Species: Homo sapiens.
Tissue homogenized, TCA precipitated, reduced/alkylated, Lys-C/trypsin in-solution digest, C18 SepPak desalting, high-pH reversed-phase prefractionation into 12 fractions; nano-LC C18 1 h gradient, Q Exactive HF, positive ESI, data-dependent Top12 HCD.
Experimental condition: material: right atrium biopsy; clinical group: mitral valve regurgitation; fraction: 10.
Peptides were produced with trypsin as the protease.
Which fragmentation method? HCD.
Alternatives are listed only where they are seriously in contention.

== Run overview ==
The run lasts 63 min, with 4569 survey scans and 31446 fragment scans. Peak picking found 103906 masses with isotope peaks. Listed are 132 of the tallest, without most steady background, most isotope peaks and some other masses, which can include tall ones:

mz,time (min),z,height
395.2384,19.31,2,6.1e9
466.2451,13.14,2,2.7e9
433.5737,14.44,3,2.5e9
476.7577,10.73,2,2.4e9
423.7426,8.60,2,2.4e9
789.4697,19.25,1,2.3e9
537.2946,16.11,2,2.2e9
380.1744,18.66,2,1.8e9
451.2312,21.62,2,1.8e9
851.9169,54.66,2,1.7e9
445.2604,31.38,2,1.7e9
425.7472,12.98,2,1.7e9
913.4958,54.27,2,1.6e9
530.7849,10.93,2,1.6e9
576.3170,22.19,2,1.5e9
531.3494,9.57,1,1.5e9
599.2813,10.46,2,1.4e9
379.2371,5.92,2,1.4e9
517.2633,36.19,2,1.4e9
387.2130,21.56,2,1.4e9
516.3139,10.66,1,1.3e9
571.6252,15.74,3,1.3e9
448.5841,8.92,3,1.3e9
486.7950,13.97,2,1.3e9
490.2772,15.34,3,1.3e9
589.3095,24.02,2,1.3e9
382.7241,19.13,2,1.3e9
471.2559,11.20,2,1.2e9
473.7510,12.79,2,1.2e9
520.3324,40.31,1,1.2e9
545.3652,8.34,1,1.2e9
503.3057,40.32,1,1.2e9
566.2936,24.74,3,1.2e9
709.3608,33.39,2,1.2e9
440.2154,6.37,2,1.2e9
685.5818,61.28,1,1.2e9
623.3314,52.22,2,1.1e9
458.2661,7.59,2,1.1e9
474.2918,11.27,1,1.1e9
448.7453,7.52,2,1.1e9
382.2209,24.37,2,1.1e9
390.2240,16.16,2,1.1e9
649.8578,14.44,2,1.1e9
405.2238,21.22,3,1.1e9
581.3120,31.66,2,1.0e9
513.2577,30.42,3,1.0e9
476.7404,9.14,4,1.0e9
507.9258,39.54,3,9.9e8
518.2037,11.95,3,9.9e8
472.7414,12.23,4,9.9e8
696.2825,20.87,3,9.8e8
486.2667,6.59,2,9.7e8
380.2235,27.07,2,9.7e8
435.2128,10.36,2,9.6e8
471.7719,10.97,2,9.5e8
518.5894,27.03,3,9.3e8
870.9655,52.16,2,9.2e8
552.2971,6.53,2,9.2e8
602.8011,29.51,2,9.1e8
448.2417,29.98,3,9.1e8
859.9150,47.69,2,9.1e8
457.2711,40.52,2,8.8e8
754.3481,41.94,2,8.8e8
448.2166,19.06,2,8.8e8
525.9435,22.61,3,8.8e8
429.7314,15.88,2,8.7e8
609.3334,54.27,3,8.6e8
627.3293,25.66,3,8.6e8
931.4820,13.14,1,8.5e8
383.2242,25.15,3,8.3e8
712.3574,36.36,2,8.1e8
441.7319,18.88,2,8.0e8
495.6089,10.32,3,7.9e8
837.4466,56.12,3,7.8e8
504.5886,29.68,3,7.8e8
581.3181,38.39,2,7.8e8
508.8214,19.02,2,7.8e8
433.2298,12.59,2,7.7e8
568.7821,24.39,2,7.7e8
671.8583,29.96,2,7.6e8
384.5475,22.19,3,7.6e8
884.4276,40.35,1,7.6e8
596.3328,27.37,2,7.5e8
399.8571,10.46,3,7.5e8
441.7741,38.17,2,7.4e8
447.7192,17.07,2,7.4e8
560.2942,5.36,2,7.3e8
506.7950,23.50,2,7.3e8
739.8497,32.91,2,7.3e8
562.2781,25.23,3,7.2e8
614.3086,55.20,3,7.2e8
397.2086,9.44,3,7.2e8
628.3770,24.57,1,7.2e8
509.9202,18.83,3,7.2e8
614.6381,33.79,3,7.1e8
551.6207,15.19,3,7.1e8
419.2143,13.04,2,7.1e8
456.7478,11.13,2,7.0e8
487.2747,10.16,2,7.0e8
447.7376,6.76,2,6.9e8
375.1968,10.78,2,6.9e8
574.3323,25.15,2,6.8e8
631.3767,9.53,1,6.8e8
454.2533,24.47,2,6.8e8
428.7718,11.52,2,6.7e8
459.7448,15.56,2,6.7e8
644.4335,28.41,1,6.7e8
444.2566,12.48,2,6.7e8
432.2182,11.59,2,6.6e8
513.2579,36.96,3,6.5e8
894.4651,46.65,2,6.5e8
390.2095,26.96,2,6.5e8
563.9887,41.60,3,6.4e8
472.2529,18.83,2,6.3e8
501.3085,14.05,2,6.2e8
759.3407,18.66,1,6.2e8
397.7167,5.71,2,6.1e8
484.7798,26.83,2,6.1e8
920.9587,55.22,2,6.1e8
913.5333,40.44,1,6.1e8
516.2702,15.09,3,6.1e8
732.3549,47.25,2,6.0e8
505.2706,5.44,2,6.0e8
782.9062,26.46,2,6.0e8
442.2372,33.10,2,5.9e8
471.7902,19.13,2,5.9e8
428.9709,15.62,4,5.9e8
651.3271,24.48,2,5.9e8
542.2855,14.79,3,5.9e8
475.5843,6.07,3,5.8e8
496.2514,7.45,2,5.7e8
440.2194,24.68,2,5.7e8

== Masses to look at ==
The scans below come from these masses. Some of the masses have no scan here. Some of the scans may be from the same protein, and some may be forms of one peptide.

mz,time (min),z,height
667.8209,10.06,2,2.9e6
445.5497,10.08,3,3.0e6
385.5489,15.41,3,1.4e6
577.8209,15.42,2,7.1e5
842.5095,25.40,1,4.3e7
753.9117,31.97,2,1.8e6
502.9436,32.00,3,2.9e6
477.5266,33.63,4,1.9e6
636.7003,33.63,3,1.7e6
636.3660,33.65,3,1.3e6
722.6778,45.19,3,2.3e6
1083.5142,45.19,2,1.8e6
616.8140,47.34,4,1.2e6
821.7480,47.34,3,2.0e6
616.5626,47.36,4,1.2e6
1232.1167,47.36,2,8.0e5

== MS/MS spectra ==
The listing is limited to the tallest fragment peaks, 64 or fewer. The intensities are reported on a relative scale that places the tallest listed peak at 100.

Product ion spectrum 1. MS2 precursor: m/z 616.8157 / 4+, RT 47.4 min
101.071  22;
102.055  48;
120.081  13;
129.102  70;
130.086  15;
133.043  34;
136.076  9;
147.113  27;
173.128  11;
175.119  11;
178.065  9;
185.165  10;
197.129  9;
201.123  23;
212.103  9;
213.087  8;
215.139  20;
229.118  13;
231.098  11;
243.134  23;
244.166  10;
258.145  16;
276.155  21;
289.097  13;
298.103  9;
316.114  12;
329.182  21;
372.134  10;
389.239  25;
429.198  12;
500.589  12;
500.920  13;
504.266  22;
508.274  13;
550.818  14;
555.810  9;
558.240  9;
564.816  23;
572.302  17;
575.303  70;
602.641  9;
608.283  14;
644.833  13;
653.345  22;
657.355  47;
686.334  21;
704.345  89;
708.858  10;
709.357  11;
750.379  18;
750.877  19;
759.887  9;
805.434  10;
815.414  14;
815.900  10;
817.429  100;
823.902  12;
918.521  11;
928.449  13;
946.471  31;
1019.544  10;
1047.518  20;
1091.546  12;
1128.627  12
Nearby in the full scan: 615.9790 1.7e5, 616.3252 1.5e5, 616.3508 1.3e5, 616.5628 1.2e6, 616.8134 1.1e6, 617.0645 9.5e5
Proposed peptide: KTNLDKDLSLC[Carbamidomethyl]QTELEADLEK at M+1 - 99%
Marked peaks: 817.43 = y7+, 704.35 = y6+, 129.10 = y1-H2O+, 575.30 = y5+, 102.06 = Imm-E, 133.04 = Imm-C(cam), 946.47 = y8+, 147.11 = y1+, 389.24 = y3+, 201.12 = internal LS, 564.82 = b10++, 243.13 = internal EL, 504.27 = y4+, 101.07 = Imm-Q, 329.18 = internal TNL, 276.16 = y2+, 686.33 = y6-H2O+, 215.14 = internal EL-CO, 1047.52 = y9+, 750.88 = b13-NH3++, 750.38 = b13-H2O++, 572.30 = b5+, 258.15 = y2-H2O+, 130.09 = y1-NH3+, 508.27 = b9++, 644.83 = b11++, 229.12 = internal LD, 289.10 = internal C[Carbamidomethyl]Q, 429.20 = internal LEAD, 1128.63 = b10+, 823.90 = b14++, 316.11 = internal EAD, 173.13 = internal LS-CO, 231.10 = internal TE, 709.36 = b12++ M+1, 708.86 = b12++, 815.90 = y14-H2O++, 555.81 = b10-H2O++, 298.10 = internal EAD-H2O, 213.09 = internal TE-H2O

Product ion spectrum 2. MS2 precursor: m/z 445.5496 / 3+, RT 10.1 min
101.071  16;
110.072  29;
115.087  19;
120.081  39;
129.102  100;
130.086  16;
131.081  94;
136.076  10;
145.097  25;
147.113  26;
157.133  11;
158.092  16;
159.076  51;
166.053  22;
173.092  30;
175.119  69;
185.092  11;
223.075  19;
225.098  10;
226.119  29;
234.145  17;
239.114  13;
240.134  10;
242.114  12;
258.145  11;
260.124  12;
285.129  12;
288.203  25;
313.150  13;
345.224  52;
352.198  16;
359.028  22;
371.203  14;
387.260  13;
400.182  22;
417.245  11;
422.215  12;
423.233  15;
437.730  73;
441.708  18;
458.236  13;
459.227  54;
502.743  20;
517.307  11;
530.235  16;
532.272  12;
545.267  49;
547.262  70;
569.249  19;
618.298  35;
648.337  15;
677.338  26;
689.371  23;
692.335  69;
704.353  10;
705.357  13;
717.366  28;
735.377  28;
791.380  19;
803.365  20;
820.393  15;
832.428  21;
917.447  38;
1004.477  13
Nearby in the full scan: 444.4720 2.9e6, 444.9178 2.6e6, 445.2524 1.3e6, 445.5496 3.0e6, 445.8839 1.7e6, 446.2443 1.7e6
Proposed peptide: SATASPQFSSHSK - 99%
Marked peaks: 129.10 = y1-H2O+, 131.08 = a2+, 692.34 = y6+, 459.23 = y8++, 159.08 = b2+, 545.27 = y5+, 120.08 = Imm-F, 917.45 = y8+, 110.07 = Imm-H, 147.11 = y1+, 400.18 = b5-H2O+, 502.74 = y9++, 803.37 = y7-NH3+, 234.15 = y2+, 101.07 = Imm-Q, 130.09 = y1-NH3+, 820.39 = y7+, 371.20 = y3+, 458.24 = y4+, 313.15 = b4-H2O+, 1004.48 = y9+, 260.12 = b3+, 242.11 = b3-H2O+
Probably mixed in: RFQDAVR, charge 2, m/z 446.24; its peaks: 175.12 = y1+, 345.22 = y3+, 547.26 = b4+, 618.30 = b5+, 717.37 = b6+, 735.38 = y6+

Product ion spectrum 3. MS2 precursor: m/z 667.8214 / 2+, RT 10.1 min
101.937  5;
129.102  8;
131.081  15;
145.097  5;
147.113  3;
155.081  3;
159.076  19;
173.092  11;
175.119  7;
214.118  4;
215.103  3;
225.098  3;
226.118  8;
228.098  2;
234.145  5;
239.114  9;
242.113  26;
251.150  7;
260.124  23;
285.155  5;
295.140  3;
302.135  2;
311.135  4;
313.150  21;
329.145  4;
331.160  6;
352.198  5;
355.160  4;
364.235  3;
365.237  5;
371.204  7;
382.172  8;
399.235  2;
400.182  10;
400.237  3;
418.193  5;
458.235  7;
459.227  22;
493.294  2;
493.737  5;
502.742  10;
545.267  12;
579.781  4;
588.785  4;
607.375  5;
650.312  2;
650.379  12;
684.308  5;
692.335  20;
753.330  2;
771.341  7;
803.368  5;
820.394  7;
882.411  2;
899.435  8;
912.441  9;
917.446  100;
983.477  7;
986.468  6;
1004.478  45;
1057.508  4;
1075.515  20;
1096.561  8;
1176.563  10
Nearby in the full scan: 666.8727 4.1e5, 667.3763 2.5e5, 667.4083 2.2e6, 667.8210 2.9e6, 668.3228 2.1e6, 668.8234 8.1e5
The same neutral mass as scan 2, in a different charge state and at about the same time. Recurring here: scan 2's y4+, y5+, y6+, y7+, y8+, y8++, y9+ and y9++.
Proposed peptide: SATASPQFSSHSK - 99%
Marked peaks: 917.45 = y8+, 1004.48 = y9+, 242.11 = b3-H2O+, 260.12 = b3+, 459.23 = y8++, 313.15 = b4-H2O+, 1075.52 = y10+, 692.34 = y6+, 159.08 = b2+, 131.08 = a2+, 545.27 = y5+, 173.09 = internal AT, 400.18 = b5-H2O+, 502.74 = y9++, 1176.56 = y11+, 899.44 = y8-H2O+, 226.12 = internal PQ, 129.10 = y1-H2O+, 458.24 = y4+, 820.39 = y7+, 371.20 = y3+, 331.16 = b4+, 986.47 = y9-H2O+, 234.15 = y2+, 684.31 = internal PQFSSH, 418.19 = b5+, 145.10 = internal AT-CO, 493.74 = y9-H2O++, 803.37 = y7-NH3+, 579.78 = y11-H2O++, 1057.51 = y10-H2O+, 588.79 = y11++, 155.08 = internal AT-H2O, 147.11 = y1+, 225.10 = internal SH

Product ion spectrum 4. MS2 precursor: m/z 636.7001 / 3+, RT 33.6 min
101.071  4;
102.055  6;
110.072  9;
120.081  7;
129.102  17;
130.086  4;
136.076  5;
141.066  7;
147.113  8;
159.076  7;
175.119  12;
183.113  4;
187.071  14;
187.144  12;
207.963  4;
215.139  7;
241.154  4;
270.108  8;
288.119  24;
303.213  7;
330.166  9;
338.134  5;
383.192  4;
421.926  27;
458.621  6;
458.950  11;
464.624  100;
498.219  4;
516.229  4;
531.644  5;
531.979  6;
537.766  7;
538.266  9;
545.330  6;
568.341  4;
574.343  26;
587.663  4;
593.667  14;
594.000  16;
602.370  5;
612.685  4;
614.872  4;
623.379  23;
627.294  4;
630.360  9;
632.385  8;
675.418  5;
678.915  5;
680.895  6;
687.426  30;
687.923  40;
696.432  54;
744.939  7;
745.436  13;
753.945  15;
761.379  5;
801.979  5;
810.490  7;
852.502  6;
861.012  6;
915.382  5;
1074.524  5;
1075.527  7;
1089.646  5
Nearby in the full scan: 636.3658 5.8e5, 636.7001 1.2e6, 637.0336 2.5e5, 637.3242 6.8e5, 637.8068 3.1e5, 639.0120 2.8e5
Proposed peptide: ADTLDPALLRPGRLDRK at M+1 - 99%
Marked peaks: 696.43 = y12++, 687.92 = y12-NH3++, 687.43 = y5+, 574.34 = y15+++, 288.12 = b3+, 129.10 = y1-H2O+, 753.95 = y13++, 187.07 = b2+, 745.44 = y13-H2O++ M+1, 330.17 = internal DTL, 630.36 = precursor-H2O+++, 270.11 = b3-H2O+, 147.11 = y1+, 303.21 = y2+, 744.94 = y13-H2O++, 810.49 = y14++, 159.08 = a2+, 861.01 = y15++, 852.50 = y15-NH3++, 801.98 = y14-NH3++, 383.19 = b4-H2O+, 130.09 = y1-NH3+, 516.23 = b5+, 612.69 = y16+++, 498.22 = b5-H2O+

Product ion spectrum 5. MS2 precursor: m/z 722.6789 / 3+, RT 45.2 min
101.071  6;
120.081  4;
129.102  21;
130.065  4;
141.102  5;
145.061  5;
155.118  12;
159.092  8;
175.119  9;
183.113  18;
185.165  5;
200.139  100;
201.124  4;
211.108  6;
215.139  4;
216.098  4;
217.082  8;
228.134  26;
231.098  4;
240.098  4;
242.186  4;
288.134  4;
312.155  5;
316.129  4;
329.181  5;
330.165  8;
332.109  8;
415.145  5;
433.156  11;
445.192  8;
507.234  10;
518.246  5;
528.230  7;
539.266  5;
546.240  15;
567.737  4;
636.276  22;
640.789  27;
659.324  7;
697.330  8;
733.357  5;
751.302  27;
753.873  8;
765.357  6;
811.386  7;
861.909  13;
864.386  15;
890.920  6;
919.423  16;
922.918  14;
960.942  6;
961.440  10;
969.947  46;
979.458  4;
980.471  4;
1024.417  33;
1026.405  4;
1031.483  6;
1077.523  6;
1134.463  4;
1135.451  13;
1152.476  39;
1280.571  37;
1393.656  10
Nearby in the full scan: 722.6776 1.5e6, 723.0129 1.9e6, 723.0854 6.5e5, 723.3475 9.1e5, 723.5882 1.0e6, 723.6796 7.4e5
Proposed peptide: NLTDTDLIKQC[Carbamidomethyl]IDEC[Carbamidomethyl]TAR - 99%
Marked peaks: 200.14 = a2+, 969.95 = y16++, 1152.48 = y9+, 1280.57 = y10+, 1024.42 = y8+, 751.30 = y6+, 640.79 = y10++, 228.13 = b2+, 636.28 = y5+, 919.42 = y15++, 864.39 = y7+, 861.91 = y14++, 1135.45 = y9-NH3+, 433.16 = internal TDTD, 1393.66 = y11+, 961.44 = y16-NH3++, 507.23 = y4+, 175.12 = y1+, 753.87 = y12++, 445.19 = internal DTDL, 332.11 = internal DTD, 217.08 = internal TD, 330.17 = internal LTD, 697.33 = y11++, 528.23 = b5-NH3+, 811.39 = y13++, 101.07 = Imm-Q, 960.94 = b16++, 211.11 = b2-NH3+, 312.16 = b3-NH3+, 329.18 = b3+, 567.74 = y9-H2O++, 242.19 = internal IK, 215.14 = internal LT, 1134.46 = y9-H2O+

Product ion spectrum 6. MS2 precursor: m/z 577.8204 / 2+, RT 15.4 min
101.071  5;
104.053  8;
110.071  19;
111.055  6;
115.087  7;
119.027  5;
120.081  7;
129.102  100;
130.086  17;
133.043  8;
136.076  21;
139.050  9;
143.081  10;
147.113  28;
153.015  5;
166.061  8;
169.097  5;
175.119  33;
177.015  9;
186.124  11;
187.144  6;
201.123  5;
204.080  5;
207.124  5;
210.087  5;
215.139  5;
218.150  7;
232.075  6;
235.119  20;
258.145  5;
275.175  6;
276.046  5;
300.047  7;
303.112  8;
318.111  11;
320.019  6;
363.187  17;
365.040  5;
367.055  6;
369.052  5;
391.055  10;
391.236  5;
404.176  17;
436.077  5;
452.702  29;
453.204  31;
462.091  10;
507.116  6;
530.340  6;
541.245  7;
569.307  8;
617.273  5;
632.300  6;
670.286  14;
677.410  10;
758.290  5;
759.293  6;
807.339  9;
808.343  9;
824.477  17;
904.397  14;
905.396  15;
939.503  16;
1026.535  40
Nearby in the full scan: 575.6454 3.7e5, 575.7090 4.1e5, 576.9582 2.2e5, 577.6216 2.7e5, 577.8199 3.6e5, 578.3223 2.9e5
Proposed peptide: KSDFFINKR - 99%
Marked peaks: 1026.54 = y8+, 175.12 = y1+, 824.48 = y6+, 939.50 = y7+, 677.41 = y5+, 569.31 = precursor-NH3++, 120.08 = Imm-F, 530.34 = y4+

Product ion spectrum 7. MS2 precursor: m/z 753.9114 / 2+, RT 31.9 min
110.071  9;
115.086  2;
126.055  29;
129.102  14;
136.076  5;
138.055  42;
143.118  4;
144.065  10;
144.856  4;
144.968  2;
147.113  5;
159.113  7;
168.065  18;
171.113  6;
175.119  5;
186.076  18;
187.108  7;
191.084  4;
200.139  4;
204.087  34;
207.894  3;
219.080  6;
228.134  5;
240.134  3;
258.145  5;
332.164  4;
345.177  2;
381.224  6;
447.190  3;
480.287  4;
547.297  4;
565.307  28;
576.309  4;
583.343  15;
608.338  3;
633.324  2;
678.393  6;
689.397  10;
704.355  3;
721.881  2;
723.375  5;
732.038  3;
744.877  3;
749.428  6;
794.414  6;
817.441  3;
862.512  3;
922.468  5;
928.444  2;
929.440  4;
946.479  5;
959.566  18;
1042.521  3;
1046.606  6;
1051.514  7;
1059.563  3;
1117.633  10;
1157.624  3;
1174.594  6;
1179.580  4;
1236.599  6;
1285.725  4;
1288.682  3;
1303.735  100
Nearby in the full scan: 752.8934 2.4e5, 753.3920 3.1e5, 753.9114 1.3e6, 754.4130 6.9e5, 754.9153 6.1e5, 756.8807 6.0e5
Proposed peptide: SVASPLALPSPHK and O-linked sugar of composition HexNAc1 (+203.079 Da), position not fixed by the fragments - 90%
Marked peaks: 1303.74 = Y0+, 138.06 = oxonium HexNAc fragment, 204.09 = oxonium HexNAc, 565.31 = y5+, 186.08 = oxonium HexNAc-H2O, 959.57 = y9+, 168.07 = oxonium HexNAc-2H2O, 129.10 = y1-H2O+, 144.07 = oxonium HexNAc fragment, 1117.63 = y11+, 110.07 = Imm-H, 187.11 = b2+, 159.11 = a2+, 1046.61 = y10+, 749.43 = y7+, 678.39 = y6+, 381.22 = y3+, 171.11 = internal VA, 147.11 = y1+, 258.15 = b3+, 480.29 = y9++, 143.12 = internal VA-CO, 547.30 = y5-H2O+, 608.34 = b7-H2O+, 240.13 = b3-H2O+, 862.51 = y8+, 1157.62 = b12+, 345.18 = b4+

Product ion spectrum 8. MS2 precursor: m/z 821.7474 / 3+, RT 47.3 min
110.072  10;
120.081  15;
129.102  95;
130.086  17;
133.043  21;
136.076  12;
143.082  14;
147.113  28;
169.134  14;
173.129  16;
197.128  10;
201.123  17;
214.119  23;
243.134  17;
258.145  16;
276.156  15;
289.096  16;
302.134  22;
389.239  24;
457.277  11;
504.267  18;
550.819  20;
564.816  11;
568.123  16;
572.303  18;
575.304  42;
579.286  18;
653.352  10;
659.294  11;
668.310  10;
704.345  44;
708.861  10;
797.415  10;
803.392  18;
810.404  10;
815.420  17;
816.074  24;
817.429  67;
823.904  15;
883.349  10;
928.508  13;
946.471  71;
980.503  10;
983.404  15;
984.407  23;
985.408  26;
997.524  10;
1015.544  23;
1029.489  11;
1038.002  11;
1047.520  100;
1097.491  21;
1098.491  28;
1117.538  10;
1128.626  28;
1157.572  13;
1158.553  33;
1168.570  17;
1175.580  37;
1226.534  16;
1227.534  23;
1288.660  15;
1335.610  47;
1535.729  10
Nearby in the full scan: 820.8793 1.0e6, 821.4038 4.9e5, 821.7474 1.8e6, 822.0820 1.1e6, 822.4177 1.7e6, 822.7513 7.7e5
Proposed peptide: KTNLDKDLSLC[Carbamidomethyl]QTELEADLEK - 99%
Marked peaks: 1047.52 = y9+, 129.10 = y1-H2O+, 946.47 = y8+, 817.43 = y7+, 1335.61 = y11+, 704.35 = y6+, 575.30 = y5+, 1175.58 = y10+, 1158.55 = y10-NH3+, 1128.63 = b10+, 147.11 = y1+, 389.24 = y3+, 816.07 = precursor-NH3+++, 1015.54 = b9+, 133.04 = Imm-C(cam), 504.27 = y4+, 572.30 = b5+, 579.29 = y10-H2O++, 201.12 = internal LS, 243.13 = internal EL, 130.09 = y1-NH3+, 815.42 = b7+, 258.15 = y2-H2O+, 289.10 = internal C[Carbamidomethyl]Q, 173.13 = internal LS-CO, 276.16 = y2+, 1288.66 = b11+, 823.90 = b14++, 928.51 = b8+, 1157.57 = y10-H2O+, 564.82 = b10++, 1029.49 = b18-NH3++, 457.28 = b4+, 1038.00 = b18++, 1535.73 = y13+, 1117.54 = y19++, 708.86 = b12++, 797.42 = b7-H2O+, 997.52 = b9-H2O+, 668.31 = y11++

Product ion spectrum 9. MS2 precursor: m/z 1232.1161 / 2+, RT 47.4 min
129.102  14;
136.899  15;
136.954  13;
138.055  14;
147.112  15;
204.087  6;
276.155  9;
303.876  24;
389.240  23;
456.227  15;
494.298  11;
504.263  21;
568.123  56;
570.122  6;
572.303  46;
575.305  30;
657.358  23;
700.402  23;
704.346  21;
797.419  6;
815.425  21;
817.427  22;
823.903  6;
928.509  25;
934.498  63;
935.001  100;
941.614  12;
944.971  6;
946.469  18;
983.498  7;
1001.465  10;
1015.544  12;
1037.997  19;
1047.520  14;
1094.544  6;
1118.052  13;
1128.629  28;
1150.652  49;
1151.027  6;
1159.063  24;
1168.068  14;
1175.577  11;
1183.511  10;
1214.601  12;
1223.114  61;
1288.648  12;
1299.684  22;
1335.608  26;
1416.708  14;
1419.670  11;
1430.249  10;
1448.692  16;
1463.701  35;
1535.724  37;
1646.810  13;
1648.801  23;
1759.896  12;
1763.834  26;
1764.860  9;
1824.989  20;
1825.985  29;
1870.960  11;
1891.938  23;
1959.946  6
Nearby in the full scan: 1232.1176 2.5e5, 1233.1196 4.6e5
Same neutral mass as scan 8, at another charge and at about the same time. Shared peaks include scan 8's y5+, y6+, y7+, y8+, y9+, y10+, y11+ and y13+.
Proposed peptide: KTNLDKDLSLC[Carbamidomethyl]QTELEADLEK - 99%
Marked peaks: 1223.11 = precursor-H2O++, 572.30 = b5+, 1535.72 = y13+, 575.31 = y5+, 1128.63 = b10+, 1763.83 = y15+, 1335.61 = y11+, 928.51 = b8+, 1159.06 = b20++, 1648.80 = y14+, 389.24 = y3+, 1891.94 = y16+, 700.40 = b6+, 817.43 = y7+, 704.35 = y6+, 504.26 = y4+, 815.43 = b7+, 1038.00 = b18++, 946.47 = y8+, 1448.69 = y12+, 147.11 = y1+, 1168.07 = y20++, 1047.52 = y9+, 129.10 = y1-H2O+, 1416.71 = b12+, 1646.81 = b14+, 1759.90 = b15+, 1288.65 = b11+, 1015.54 = b9+, 1175.58 = y10+, 276.16 = y2+, 797.42 = b7-H2O+, 1959.95 = b17+, 944.97 = b16++, 823.90 = b14++, 1094.54 = b19++

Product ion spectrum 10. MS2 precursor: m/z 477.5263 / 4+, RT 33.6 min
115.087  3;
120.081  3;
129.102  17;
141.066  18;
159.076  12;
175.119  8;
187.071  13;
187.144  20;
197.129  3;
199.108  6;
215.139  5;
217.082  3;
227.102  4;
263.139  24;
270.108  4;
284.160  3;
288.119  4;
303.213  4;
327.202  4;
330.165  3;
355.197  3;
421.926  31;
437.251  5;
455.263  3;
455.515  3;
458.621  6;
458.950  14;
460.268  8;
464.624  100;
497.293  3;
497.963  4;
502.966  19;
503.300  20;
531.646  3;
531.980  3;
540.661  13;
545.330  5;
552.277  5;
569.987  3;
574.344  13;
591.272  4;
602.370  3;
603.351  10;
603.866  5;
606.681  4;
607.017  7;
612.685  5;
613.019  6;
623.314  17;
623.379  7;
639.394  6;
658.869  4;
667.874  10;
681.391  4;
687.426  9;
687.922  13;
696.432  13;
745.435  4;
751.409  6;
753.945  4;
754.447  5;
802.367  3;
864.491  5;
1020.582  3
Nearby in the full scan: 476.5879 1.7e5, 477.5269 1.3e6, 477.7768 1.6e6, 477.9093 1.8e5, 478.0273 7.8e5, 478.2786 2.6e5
Proposed peptide: ADTLDPALLRPGRLDRK - 99%
Marked peaks: 464.62 = y12+++, 503.30 = y13+++ M+1, 187.14 = internal TL-CO, 502.97 = y13+++, 129.10 = y1-H2O+, 187.07 = b2+, 696.43 = y12++, 687.92 = y12-NH3++, 540.66 = y14+++, 574.34 = y15+++, 159.08 = a2+, 687.43 = y5+, 613.02 = y16+++ M+1, 639.39 = y11-NH3++, 215.14 = internal TL, 754.45 = y13++ M+1, 612.69 = y16+++, 288.12 = b3+, 753.95 = y13++, 303.21 = y2+, 270.11 = b3-H2O+, 197.13 = internal TL-H2O, 217.08 = internal DT, 330.17 = internal DTL

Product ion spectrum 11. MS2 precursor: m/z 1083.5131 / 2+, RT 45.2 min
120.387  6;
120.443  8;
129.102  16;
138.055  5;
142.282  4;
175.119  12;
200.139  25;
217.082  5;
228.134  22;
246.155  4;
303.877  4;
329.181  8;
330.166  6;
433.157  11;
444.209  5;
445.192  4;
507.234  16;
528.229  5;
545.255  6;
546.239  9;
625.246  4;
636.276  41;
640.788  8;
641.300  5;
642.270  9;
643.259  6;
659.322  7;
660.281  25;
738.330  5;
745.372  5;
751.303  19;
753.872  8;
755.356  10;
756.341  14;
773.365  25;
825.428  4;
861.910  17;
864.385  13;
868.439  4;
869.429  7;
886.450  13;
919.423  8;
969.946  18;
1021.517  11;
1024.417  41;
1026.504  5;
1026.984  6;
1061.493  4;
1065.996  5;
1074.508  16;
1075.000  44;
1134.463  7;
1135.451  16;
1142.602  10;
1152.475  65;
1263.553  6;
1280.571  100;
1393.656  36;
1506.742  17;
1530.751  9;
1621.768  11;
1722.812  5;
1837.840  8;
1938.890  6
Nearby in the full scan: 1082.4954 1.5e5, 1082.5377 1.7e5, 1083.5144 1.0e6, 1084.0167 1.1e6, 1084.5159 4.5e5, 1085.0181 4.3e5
The same neutral mass as scan 5, in a different charge state and at about the same time. Shared peaks include scan 5's y9+, y10+, y10++, y11+, y12++, y14++, y15++ and y16++.
Proposed peptide: NLTDTDLIKQC[Carbamidomethyl]IDEC[Carbamidomethyl]TAR - 99%
Marked peaks: 1280.57 = y10+, 1152.48 = y9+, 1075.00 = precursor-NH3++, 1024.42 = y8+, 636.28 = y5+, 1393.66 = y11+, 773.37 = b7+, 200.14 = a2+, 660.28 = b6+, 228.13 = b2+, 751.30 = y6+, 969.95 = y16++, 861.91 = y14++, 1506.74 = y12+, 1135.45 = y9-NH3+, 1074.51 = precursor-H2O++, 507.23 = y4+, 756.34 = b7-NH3+, 864.39 = y7+, 886.45 = b8+, 175.12 = y1+, 433.16 = internal TDTD, 1621.77 = y13+, 755.36 = b7-H2O+, 1142.60 = b10+, 1530.75 = b13+, 642.27 = b6-H2O+, 640.79 = y10++, 1837.84 = y15+, 329.18 = b3+, 919.42 = y15++, 753.87 = y12++, 1134.46 = y9-H2O+, 869.43 = b8-NH3+, 643.26 = b6-NH3+, 545.26 = b5+, 330.17 = internal LTD, 1938.89 = y16+, 1263.55 = y10-NH3+, 217.08 = internal TD, 528.23 = b5-NH3+, 1722.81 = y14+, 745.37 = a7+, 444.21 = b4+, 868.44 = b8-H2O+, 445.19 = internal DTDL, 246.16 = y2+

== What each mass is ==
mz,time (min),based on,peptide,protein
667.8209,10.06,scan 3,SATASPQFSSHSK,SORBS1
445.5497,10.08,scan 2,SATASPQFSSHSK,SORBS1
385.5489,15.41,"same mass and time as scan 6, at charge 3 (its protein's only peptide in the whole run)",KSDFFINKR,HERC4 (rests on one peptide)
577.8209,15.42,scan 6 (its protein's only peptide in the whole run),KSDFFINKR,HERC4 (rests on one peptide)
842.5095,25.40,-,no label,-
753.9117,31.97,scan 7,"SVASPLALPSPHK plus O-linked sugar of composition HexNAc1 (+203.079 Da), site not determined",SORBS1
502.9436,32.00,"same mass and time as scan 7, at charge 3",SVASPLALPSPHK + O-linked sugar of composition HexNAc1 (+203.079 Da) (site open),SORBS1
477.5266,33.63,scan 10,ADTLDPALLRPGRLDRK,PSMC4
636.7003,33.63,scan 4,ADTLDPALLRPGRLDRK at M+1,PSMC4
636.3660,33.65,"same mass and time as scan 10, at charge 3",ADTLDPALLRPGRLDRK,PSMC4
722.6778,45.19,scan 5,NLTDTDLIKQC[Carbamidomethyl]IDEC[Carbamidomethyl]TAR,LYRM1
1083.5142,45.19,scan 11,NLTDTDLIKQC[Carbamidomethyl]IDEC[Carbamidomethyl]TAR,LYRM1
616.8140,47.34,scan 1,KTNLDKDLSLC[Carbamidomethyl]QTELEADLEK at M+1,SORBS1
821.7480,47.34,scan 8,KTNLDKDLSLC[Carbamidomethyl]QTELEADLEK,SORBS1
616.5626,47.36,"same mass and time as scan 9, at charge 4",KTNLDKDLSLC[Carbamidomethyl]QTELEADLEK,SORBS1
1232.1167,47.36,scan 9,KTNLDKDLSLC[Carbamidomethyl]QTELEADLEK,SORBS1

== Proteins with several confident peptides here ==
- Scans 1, 2, 3, 7, 8 and 9: 3 peptides of Sorbin and SH3 domain-containing protein 1 (SORBS1, Q9BX66). These scans cover residues 601-621, 949-961 and 1048-1060 of its 1292 residues.